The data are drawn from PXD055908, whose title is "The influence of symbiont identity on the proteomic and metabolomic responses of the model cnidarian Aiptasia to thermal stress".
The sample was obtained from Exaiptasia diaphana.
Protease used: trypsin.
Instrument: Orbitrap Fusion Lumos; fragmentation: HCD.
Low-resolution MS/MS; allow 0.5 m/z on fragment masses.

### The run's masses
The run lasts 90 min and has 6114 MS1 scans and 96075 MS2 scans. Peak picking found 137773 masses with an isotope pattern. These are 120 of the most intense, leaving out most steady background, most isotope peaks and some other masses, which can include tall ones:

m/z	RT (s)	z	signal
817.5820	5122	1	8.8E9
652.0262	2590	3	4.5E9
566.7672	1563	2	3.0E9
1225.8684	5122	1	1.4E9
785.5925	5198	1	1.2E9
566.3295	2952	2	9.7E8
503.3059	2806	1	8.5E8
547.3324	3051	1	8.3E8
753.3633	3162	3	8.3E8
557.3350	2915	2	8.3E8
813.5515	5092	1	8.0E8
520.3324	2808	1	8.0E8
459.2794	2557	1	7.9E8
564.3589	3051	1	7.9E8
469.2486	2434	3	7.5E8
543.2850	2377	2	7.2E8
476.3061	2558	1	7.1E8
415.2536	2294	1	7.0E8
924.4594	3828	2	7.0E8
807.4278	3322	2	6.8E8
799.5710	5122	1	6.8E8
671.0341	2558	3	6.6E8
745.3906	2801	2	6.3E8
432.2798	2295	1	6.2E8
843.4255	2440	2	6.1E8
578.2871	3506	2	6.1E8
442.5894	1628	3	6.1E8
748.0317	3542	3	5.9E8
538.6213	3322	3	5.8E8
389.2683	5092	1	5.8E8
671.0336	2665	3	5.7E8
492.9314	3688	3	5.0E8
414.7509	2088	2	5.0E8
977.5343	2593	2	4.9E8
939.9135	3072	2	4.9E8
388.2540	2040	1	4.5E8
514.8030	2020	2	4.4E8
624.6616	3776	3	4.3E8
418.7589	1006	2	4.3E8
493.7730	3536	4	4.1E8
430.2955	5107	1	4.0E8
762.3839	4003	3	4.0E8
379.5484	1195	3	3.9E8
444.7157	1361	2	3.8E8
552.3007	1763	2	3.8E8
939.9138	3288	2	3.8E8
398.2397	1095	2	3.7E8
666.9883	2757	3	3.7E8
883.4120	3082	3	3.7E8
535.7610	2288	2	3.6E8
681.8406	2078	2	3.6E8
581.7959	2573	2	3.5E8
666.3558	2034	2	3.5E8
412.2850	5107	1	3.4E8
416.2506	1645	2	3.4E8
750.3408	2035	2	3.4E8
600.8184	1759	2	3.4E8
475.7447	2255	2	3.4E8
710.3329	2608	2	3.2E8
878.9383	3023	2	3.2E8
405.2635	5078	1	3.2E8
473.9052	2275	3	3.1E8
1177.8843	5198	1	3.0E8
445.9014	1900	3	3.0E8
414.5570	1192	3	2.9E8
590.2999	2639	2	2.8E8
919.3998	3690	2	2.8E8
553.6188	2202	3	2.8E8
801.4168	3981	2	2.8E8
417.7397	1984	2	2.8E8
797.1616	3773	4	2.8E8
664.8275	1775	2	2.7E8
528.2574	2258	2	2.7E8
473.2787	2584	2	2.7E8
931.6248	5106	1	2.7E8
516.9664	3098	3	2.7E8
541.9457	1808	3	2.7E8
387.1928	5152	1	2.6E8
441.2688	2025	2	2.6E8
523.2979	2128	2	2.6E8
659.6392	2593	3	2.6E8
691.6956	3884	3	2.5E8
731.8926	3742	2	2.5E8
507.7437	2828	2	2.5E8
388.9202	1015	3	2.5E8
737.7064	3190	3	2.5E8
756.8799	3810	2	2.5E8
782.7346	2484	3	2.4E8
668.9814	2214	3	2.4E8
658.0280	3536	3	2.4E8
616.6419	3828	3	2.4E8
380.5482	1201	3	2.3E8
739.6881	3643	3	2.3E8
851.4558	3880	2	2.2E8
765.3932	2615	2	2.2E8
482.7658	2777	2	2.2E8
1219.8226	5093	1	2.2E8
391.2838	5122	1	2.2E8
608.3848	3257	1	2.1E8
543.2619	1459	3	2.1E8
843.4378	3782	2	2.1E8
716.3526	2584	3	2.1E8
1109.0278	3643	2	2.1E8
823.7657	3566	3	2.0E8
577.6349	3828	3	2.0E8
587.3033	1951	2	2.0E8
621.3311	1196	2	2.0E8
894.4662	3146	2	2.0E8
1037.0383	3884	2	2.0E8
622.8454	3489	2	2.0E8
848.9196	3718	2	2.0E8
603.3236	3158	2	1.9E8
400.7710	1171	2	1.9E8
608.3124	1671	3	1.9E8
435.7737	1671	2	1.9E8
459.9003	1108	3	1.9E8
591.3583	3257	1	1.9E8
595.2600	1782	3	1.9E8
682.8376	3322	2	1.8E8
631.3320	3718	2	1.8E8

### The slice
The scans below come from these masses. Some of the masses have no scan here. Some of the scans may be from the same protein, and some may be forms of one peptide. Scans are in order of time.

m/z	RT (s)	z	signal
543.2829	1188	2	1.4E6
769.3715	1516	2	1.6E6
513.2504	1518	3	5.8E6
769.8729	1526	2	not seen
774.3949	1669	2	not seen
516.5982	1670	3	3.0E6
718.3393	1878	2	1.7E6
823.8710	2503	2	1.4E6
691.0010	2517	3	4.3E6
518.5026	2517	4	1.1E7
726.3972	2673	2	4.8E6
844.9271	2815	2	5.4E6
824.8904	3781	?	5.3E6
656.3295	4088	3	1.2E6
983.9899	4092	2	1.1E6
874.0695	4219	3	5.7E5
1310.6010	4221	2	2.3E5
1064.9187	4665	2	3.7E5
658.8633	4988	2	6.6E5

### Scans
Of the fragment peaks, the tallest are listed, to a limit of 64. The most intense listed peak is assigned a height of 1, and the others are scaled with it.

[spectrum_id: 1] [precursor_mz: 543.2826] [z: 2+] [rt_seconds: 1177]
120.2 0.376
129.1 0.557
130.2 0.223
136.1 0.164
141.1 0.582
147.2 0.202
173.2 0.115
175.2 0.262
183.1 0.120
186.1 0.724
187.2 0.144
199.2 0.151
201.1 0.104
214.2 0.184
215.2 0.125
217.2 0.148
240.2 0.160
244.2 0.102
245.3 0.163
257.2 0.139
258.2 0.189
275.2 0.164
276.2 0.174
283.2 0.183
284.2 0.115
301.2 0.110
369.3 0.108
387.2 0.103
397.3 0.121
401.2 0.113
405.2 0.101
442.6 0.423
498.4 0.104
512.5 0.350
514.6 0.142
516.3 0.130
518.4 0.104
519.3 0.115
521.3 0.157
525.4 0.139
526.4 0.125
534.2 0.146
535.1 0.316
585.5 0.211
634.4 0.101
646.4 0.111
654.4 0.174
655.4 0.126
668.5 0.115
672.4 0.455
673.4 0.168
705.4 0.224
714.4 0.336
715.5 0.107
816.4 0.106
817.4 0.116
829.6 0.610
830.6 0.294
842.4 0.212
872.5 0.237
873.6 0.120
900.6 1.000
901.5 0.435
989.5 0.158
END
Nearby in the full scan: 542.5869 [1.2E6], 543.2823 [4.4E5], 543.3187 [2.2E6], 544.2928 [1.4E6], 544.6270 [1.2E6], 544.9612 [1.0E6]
Fragment assignments: y1 147.2, y4 518.4, y6 672.4, y8 872.5, b2 214.2, b3 301.2, y1-H2O 129.1, y2-NH3 244.2, y6-H2O 654.4, b3-H2O 283.2, b4-NH3 397.3, a2 186.1, prec-H2O^2 534.2, y6 13C 673.4, y8 13C 873.6
Peptide: NVSLPGQENK - medium

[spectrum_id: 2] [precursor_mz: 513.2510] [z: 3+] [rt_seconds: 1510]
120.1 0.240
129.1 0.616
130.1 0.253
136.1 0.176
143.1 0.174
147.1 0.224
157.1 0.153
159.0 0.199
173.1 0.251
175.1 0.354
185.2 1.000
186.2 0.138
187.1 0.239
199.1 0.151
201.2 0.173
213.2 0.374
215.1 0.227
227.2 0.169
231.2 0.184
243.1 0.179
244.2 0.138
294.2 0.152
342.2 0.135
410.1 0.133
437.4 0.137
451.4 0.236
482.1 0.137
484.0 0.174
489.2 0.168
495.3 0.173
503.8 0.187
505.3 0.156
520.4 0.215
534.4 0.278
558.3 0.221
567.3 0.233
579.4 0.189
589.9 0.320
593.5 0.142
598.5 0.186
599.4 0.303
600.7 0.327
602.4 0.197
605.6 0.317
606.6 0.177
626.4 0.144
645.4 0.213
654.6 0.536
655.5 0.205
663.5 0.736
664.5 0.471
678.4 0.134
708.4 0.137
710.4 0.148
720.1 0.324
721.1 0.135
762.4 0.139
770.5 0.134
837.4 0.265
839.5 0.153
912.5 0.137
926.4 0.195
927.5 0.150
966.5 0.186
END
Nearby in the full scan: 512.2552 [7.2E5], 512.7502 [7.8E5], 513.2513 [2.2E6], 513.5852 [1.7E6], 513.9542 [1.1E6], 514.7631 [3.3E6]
Fragment assignments: y1 175.1, y3 451.4, y4 579.4, y5 708.4, y6 837.4, y7 966.5, y7^2 484.0, y8^2 534.4, y10^2 663.5, y11^2 720.1, b2 213.2, b3 342.2, y1-H2O 157.1, a2 185.2, Imm-F 120.1
Peptide: VLEETEEEKFER - high

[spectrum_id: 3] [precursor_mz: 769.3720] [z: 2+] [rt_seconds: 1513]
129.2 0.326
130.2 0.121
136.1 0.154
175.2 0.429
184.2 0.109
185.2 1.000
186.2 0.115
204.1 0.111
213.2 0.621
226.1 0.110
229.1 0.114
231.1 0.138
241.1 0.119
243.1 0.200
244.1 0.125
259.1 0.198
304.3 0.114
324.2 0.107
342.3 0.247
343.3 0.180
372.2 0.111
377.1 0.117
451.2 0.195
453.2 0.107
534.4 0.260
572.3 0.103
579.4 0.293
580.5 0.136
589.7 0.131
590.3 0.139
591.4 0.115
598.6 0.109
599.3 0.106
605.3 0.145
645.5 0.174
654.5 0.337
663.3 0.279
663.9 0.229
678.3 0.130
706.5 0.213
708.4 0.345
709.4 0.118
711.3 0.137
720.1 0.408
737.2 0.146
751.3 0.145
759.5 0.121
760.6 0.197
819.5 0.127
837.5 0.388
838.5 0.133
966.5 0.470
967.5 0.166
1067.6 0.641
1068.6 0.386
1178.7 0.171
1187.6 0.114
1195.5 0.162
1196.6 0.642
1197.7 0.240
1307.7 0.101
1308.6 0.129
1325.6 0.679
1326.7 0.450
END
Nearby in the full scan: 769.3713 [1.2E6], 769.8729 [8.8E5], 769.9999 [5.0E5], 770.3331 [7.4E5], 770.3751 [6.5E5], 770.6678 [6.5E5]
The same neutral mass as scan 2, at another charge and at about the same time. Shared peaks include scan 2's y3, y4, y5, y6, y7, y8^2, y10^2 and y11^2.
Fragment assignments: y1 175.2, y2 304.3, y3 451.2, y4 579.4, y5 708.4, y6 837.5, y7 966.5, y8 1067.6, y8^2 534.4, y9 1196.6, y10 1325.6, y10^2 663.3, y11^2 720.1, b2 213.2, b3 342.3, b5 572.3, y6-H2O 819.5, y10-H2O 1307.7, y10-NH3 1308.6, y10-H2O^2 654.5, b3-H2O 324.2, b4-H2O 453.2, a2 185.2, prec-H2O^2 760.6, y4 13C 580.5, y5 13C 709.4, y6 13C 838.5, y7 13C 967.5, y8 13C 1068.6, y9 13C 1197.7, y10 13C 1326.7
Peptide: VLEETEEEKFER - high

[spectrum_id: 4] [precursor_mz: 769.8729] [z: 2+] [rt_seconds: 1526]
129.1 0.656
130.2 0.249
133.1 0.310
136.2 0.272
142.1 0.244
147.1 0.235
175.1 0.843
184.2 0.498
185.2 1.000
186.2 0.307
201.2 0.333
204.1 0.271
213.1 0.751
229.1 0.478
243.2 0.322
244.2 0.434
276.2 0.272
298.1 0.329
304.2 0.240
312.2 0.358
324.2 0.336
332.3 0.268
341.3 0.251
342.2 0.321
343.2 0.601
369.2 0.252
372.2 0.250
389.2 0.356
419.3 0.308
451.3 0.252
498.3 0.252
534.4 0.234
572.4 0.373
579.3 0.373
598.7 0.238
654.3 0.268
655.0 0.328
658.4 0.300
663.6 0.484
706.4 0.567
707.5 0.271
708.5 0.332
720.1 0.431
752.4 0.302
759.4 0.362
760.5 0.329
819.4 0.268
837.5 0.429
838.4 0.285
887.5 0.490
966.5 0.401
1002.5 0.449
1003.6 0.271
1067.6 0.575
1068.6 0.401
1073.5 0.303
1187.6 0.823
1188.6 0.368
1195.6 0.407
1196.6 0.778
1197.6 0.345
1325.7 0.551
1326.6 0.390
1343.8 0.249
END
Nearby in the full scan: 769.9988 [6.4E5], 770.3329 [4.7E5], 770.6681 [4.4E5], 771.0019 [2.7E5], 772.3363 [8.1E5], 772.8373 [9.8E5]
Fragment assignments: y1 175.1, y2 304.2, y3 451.3, y4 579.3, y5 708.5, y6 837.5, y6^2 419.3, y7 966.5, y8 1067.6, y8^2 534.4, y9 1196.6, y9^2 598.7, y10 1325.7, y10^2 663.6, y11^2 720.1, b2 213.1, b3 342.2, b5 572.4, y6-H2O 819.4, b3-H2O 324.2, a2 185.2, y6 13C 838.4, y8 13C 1068.6, y9 13C 1197.6, y10 13C 1326.6
Peptide: VLEETEEEKFER at M+1 - high

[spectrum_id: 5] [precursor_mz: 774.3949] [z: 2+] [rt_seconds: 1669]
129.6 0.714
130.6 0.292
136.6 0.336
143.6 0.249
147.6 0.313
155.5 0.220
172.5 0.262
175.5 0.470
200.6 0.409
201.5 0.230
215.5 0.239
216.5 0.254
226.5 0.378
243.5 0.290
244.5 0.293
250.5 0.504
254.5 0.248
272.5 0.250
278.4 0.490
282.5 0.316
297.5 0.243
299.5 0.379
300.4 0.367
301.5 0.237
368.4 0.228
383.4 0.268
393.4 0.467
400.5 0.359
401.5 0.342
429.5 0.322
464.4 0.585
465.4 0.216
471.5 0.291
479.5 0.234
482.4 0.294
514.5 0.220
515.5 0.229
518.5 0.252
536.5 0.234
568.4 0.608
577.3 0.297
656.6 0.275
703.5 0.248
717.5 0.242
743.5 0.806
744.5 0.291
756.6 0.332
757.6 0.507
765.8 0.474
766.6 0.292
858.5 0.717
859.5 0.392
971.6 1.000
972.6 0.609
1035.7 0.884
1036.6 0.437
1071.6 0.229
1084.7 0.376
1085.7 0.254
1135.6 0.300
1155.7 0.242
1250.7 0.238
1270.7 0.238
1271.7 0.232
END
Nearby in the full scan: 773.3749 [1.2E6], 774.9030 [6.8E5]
Fragment assignments: y1 175.5, y3 400.5, y4 471.5, y6 656.6, y7 743.5, y8 858.5, y9 971.6, y10 1084.7, y11 1155.7, y12 1270.7, y13^2 717.5, b2 278.4, b3 393.4, b4 464.4, b5 577.3, y3-NH3 383.4, a2 250.5, prec-H2O^2 765.8, Imm-Y 136.6, b4 13C 465.4, y7 13C 744.5, y8 13C 859.5, y9 13C 972.6, y10 13C 1085.7, y12 13C 1271.7
Peptide: NYDAIIDSGKAPQR - high

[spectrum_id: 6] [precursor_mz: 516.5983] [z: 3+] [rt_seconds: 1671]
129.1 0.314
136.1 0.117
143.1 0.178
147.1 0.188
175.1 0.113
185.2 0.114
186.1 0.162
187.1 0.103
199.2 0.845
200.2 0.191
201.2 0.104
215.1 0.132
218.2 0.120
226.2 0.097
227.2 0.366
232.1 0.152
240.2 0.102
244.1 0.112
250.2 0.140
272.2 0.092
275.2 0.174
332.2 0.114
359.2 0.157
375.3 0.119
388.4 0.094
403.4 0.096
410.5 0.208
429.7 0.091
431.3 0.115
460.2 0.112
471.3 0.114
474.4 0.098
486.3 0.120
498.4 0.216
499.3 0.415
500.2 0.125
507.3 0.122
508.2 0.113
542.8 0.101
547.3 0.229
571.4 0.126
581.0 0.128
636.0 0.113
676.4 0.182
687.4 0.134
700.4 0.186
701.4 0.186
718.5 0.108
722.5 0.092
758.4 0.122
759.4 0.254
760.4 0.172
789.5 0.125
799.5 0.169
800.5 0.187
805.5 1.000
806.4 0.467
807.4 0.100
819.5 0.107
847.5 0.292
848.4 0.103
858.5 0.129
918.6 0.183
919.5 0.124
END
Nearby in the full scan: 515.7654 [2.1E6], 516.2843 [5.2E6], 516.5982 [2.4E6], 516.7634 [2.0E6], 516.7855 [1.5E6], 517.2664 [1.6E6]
Same neutral mass as scan 5, at another charge and at about the same time. Recurring here: that scan's y1, y4 and y8.
Fragment assignments: y1 175.1, y4 471.3, y8 858.5, y8^2 429.7, y9^2 486.3, y10^2 542.8, y12^2 636.0, b7 805.5, b7^2 403.4, b13^2 687.4, a2 250.2, Imm-Y 136.1, b7 13C 806.4
Peptide: NYDAIIDSGKAPQR - fairly high

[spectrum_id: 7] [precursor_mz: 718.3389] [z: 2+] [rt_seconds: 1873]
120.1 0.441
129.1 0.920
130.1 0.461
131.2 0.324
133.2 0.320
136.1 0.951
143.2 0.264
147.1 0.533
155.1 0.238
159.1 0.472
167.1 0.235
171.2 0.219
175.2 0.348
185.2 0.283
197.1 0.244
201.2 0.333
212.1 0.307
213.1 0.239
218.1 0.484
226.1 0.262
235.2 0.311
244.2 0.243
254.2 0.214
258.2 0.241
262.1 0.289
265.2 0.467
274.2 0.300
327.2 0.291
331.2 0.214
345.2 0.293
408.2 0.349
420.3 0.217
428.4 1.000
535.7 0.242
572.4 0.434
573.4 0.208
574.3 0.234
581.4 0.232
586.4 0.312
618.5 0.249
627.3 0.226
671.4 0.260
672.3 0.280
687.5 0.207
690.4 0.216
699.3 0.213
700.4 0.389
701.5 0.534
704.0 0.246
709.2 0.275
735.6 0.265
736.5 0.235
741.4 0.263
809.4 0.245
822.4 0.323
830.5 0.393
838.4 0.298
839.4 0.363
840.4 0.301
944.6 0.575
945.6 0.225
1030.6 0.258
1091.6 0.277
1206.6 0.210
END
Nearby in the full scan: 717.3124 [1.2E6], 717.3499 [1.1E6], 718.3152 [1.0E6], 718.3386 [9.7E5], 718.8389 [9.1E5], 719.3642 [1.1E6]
Fragment assignments: y1 147.1, y2 218.1, y3 331.2, y4 428.4, y6 586.4, y7 701.5, y8 830.5, y9 944.6, y10 1091.6, y11 1206.6, b2 159.1, b4 345.2, y1-H2O 129.1, y2-NH3 201.2, b3-H2O 212.1, b4-H2O 327.2, Imm-F 120.1, y9 13C 945.6
Peptide: ASADFNEDGTPLAK - high

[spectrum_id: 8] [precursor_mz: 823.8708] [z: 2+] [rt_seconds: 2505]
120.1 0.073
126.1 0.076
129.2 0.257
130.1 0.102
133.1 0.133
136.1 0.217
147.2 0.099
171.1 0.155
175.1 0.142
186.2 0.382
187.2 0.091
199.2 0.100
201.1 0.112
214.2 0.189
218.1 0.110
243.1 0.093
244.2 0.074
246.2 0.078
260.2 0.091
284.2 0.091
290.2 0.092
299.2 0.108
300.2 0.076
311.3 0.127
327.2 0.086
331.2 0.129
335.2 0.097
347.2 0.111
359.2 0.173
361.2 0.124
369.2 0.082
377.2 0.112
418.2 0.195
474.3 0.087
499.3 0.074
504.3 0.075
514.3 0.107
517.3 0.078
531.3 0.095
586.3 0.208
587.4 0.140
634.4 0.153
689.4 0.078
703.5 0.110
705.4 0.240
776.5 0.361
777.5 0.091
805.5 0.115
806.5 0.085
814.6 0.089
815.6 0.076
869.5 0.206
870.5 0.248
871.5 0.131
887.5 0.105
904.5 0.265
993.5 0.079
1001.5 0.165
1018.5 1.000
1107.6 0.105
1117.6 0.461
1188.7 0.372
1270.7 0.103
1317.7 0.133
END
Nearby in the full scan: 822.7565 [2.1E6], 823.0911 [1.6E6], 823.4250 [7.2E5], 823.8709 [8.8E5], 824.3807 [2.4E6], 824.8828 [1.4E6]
Fragment assignments: y1 147.2, y2 260.2, y4 504.3, y8 993.5, y9 1107.6, y10 1270.7, b2 214.2, b3 377.2, b7 870.5, y1-H2O 129.2, y2-NH3 243.1, b3-H2O 359.2, a2 186.2, Imm-Y 136.1, b7 13C 871.5
Peptide: NVYYNSEC(cam)IEDIK - high

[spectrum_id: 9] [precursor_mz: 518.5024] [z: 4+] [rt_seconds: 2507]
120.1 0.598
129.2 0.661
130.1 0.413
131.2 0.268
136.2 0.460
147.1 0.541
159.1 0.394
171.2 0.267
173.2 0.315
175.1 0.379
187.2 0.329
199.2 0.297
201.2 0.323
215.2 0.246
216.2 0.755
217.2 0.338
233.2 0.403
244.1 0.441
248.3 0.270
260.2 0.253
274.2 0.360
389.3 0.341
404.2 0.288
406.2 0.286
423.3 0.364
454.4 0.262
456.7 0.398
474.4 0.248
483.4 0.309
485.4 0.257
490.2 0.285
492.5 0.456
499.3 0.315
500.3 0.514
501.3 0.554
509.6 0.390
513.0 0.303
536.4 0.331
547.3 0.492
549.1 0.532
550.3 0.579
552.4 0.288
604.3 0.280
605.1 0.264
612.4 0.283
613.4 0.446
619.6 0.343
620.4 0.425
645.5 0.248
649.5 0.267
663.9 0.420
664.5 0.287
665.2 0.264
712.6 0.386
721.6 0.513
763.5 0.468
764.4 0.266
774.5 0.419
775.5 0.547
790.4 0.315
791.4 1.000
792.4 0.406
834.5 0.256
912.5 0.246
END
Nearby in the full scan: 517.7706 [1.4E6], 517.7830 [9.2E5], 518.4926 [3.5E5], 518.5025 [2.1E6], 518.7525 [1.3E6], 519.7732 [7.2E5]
Fragment assignments: y1 147.1, y2 248.3, y5 612.4, y6 775.5, y8^2 492.5, y9^2 549.1, y10^2 613.4, y11^2 663.9, y12^2 721.6, b2 274.2, b3 389.3, y1-H2O 129.2, y10-H2O^2 604.3, y7 or b15^2 912.5, Imm-Y 136.2
Peptide: LC(cam)DQLDTEIAHYHNLTK - high

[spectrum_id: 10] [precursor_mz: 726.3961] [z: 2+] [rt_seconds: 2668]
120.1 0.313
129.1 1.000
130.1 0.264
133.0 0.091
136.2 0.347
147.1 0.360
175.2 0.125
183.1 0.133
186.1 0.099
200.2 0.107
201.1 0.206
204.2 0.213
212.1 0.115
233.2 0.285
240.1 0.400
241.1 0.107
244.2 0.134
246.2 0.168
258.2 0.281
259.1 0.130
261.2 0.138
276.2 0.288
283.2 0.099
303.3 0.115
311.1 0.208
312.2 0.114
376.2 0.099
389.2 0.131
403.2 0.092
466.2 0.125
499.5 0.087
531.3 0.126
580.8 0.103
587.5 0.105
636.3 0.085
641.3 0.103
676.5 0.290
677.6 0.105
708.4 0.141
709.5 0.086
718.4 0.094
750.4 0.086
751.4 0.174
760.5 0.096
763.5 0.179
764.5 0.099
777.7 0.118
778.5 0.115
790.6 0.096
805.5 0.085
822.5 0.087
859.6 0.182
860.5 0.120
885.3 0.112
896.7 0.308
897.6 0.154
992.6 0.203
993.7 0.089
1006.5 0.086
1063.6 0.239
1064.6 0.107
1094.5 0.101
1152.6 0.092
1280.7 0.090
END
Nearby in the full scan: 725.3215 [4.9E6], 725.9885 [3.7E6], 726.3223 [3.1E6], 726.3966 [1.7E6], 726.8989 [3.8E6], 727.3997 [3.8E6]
Fragment assignments: y1 147.1, y2 204.2, y3 303.3, y4 466.2, y6 676.5, y7 763.5, y9 992.6, y10 1063.6, b2 261.2, b3 389.2, y1-H2O 129.1, y2-H2O 186.1, a2 233.2, Imm-F 120.1, Imm-Y 136.2, y6 13C 677.6, y7 13C 764.5, y9 13C 993.7, y10 13C 1064.6
Peptide: LFQATQSPIYVGK - high

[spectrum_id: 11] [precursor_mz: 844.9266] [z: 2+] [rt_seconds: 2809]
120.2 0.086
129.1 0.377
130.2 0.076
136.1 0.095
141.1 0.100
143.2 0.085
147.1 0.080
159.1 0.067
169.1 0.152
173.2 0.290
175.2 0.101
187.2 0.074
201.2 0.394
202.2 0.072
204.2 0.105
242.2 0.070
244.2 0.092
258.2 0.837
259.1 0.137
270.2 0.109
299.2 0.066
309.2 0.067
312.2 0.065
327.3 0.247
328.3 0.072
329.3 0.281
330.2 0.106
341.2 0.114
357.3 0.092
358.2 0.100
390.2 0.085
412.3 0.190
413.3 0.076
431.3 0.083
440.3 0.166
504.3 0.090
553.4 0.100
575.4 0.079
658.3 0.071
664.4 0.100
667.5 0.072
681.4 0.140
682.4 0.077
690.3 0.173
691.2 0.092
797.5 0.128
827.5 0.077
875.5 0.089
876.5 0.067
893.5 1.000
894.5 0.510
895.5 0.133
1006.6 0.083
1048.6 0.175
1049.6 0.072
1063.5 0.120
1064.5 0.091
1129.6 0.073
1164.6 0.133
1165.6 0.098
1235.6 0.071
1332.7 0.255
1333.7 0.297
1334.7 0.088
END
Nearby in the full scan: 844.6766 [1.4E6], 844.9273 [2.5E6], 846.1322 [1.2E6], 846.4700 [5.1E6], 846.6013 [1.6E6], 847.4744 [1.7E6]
Fragment assignments: y1 147.1, y2 204.2, y4 390.2, y5 553.4, y6 681.4, y8 893.5, y9 1006.6, y10 1063.5, y11 1164.6, y12 1235.6, y13 1332.7, b2 201.2, b3 258.2, b4 357.3, y1-H2O 129.1, y2-NH3 187.2, y6-NH3 664.4, y8-H2O 875.5, a2 173.2, a4 329.3, Imm-Y 136.1, y6 13C 682.4, y8 13C 894.5, y10 13C 1064.5, y11 13C 1165.6
Peptide: SLGVPATGIPDQYADGK - high

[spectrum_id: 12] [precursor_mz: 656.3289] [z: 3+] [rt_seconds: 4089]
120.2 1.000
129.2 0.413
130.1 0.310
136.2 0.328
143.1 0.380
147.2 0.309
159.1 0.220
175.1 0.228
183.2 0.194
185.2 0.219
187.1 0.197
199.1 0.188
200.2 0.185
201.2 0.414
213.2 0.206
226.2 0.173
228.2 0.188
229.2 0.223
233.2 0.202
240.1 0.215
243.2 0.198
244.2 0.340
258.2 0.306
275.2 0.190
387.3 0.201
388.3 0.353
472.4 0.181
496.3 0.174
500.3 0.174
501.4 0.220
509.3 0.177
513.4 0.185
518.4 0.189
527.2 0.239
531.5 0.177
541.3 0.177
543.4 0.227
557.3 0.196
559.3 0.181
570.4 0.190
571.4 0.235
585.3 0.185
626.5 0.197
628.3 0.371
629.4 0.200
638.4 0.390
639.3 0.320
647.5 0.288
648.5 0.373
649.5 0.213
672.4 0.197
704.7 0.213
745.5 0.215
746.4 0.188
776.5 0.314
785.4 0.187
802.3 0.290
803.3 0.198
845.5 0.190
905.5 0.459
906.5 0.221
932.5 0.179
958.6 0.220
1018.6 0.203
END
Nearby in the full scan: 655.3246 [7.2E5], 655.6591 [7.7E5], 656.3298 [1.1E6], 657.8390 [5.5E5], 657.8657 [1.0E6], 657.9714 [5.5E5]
Fragment assignments: y1 147.2, y2 275.2, y3 388.3, y4 501.4, y5 648.5, y6 776.5, y7 905.5, y8 1018.6, b2 229.2, b5 559.3, b7 802.3, y1-H2O 129.2, y2-NH3 258.2, b5-H2O 541.3, a2 201.2, Imm-F 120.2, y7 13C 906.5
Peptide: VESDQNEFIEQFILQK - high

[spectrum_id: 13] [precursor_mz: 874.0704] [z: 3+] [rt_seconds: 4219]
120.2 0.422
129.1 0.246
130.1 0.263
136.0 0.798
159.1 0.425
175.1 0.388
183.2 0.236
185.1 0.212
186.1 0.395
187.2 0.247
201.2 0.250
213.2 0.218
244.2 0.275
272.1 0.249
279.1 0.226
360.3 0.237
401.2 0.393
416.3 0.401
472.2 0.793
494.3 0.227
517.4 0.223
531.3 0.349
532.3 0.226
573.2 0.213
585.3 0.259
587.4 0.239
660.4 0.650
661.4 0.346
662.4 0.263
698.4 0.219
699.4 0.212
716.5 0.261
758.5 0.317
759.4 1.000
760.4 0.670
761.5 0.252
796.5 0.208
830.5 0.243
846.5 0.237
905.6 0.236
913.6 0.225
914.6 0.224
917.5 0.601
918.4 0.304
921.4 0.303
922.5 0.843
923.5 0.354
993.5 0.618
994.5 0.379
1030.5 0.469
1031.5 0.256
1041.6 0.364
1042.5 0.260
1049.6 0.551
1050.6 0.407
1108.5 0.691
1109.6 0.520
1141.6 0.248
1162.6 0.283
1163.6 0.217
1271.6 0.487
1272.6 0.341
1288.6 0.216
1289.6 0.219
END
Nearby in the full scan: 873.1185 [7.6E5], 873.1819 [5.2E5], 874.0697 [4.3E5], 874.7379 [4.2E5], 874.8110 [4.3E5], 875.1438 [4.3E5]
Fragment assignments: y1 175.1, y3 416.3, y4 531.3, y5 660.4, y6 759.4, y7 922.5, y8 993.5, y9 1108.5, y10 1271.6, b2 186.1, b9 921.4, y14-H2O^2 905.6, Imm-F 120.2, Imm-Y 136.0, Imm-W 159.1, y5 13C 661.4, y7 13C 923.5, y8 13C 994.5, y9 13C 1109.6, y10 13C 1272.6
Peptide: ANFSSTANQWEIYDAYVEDLQR - high

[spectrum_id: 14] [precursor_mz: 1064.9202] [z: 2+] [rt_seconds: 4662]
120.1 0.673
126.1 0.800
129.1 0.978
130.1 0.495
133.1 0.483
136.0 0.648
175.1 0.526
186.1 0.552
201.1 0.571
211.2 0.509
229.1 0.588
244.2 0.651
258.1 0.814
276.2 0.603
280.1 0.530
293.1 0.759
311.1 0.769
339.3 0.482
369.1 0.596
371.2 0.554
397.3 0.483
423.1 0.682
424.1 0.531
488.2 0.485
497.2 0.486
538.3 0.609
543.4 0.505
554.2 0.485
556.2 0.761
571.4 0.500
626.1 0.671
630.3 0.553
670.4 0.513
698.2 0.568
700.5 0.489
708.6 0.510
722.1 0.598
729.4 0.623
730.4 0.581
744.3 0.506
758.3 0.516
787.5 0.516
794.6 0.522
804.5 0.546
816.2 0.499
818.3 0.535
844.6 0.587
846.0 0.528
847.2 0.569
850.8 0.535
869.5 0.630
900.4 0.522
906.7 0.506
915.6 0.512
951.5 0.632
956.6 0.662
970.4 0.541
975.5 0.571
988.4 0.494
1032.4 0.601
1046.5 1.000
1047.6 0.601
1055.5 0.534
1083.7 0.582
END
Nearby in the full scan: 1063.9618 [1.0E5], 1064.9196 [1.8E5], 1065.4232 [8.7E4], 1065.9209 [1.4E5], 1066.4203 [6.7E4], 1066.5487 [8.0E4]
Fragment assignments: y4 556.2, y8 970.4, b2 258.1, b8 975.5, b9 1046.5, Imm-F 120.1, b9 13C 1047.6
Peptide: EQQEEMEAALADLDC(cam)FDD - low

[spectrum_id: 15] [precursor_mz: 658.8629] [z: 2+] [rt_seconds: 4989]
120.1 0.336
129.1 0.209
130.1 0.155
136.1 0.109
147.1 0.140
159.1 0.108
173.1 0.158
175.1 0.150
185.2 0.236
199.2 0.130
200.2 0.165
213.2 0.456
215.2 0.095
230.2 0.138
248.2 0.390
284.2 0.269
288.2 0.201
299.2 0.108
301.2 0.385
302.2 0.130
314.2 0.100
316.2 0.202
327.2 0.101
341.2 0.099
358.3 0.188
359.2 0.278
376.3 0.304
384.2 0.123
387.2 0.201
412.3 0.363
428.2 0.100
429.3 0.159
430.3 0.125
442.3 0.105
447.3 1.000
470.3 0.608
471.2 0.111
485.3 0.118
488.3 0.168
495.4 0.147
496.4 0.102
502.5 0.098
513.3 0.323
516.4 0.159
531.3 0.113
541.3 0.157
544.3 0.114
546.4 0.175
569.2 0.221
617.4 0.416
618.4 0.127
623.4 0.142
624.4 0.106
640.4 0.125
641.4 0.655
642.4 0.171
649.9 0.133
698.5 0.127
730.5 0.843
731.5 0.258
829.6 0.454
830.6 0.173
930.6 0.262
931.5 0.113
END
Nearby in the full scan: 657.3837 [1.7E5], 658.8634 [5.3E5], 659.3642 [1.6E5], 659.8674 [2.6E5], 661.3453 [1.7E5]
Fragment assignments: y1 175.1, y4 516.4, y5 617.4, y6 730.5, y7 829.6, y8 930.6, b3 316.2, b5 488.3, b3-NH3 299.2, b5-H2O 470.3, b6-H2O 569.2, a4 359.2, y2 or a3 288.2, b4 or y3 387.2, prec-H2O^2 649.9, Imm-F 120.1, y5 13C 618.4, y6 13C 731.5, y7 13C 830.6, y8 13C 931.5
Peptide: (pyro)-QGFATVLTEVIR - high

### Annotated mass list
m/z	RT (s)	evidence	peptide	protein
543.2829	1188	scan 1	NVSLPGQENK (uncertain)	-
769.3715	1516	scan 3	VLEETEEEKFER	Tropomyosin (A0A913XRC7)
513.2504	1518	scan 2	VLEETEEEKFER	Tropomyosin (A0A913XRC7)
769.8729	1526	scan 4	VLEETEEEKFER at M+1	Tropomyosin (A0A913XRC7)
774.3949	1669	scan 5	NYDAIIDSGKAPQR	Glycine N-methyltransferase (A0A913XBK0)
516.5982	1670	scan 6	NYDAIIDSGKAPQR	Glycine N-methyltransferase (A0A913XBK0)
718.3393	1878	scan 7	ASADFNEDGTPLAK	Glycine N-methyltransferase (A0A913XBK0)
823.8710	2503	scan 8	NVYYNSEC(cam)IEDIK	Glycine N-methyltransferase (A0A913XBK0)
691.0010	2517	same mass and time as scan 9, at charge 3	LC(cam)DQLDTEIAHYHNLTK	Tropomyosin (A0A913XRC7)
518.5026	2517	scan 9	LC(cam)DQLDTEIAHYHNLTK	Tropomyosin (A0A913XRC7)
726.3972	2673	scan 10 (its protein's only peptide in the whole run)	LFQATQSPIYVGK	Uncharacterized protein (A0A913XPQ6) (rests on one peptide)
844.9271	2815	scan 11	SLGVPATGIPDQYADGK	Glycine N-methyltransferase (A0A913XBK0)
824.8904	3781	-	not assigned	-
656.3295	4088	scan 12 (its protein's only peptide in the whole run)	VESDQNEFIEQFILQK	Intraflagellar transport 20 (A0A913Y504) (rests on one peptide)
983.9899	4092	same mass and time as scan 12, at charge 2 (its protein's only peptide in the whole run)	VESDQNEFIEQFILQK	Intraflagellar transport 20 (A0A913Y504) (rests on one peptide)
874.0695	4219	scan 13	ANFSSTANQWEIYDAYVEDLQR	Dynein intermediate chain 1, axonemal (A0A913XIL7)
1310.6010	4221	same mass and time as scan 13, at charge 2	ANFSSTANQWEIYDAYVEDLQR	Dynein intermediate chain 1, axonemal (A0A913XIL7)
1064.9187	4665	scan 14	EQQEEMEAALADLDC(cam)FDD (only a guess)	Tropomyosin (A0A913XRC7), if the peptide is right
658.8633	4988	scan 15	(pyro)-QGFATVLTEVIR	DNA polymerase V (A0A913XIC9)

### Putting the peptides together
- Scans 2, 3, 4 and 9: 2 peptides of Tropomyosin (A0A913XRC7). These scans cover residues 166-177 and 212-228 of its 246 residues. Scan 14 may belong here too.
- Scans 5, 6, 7, 8 and 11: 4 peptides of Glycine N-methyltransferase (A0A913XBK0). These scans cover residues 10-26, 179-205 and 229-242 of its 315 residues.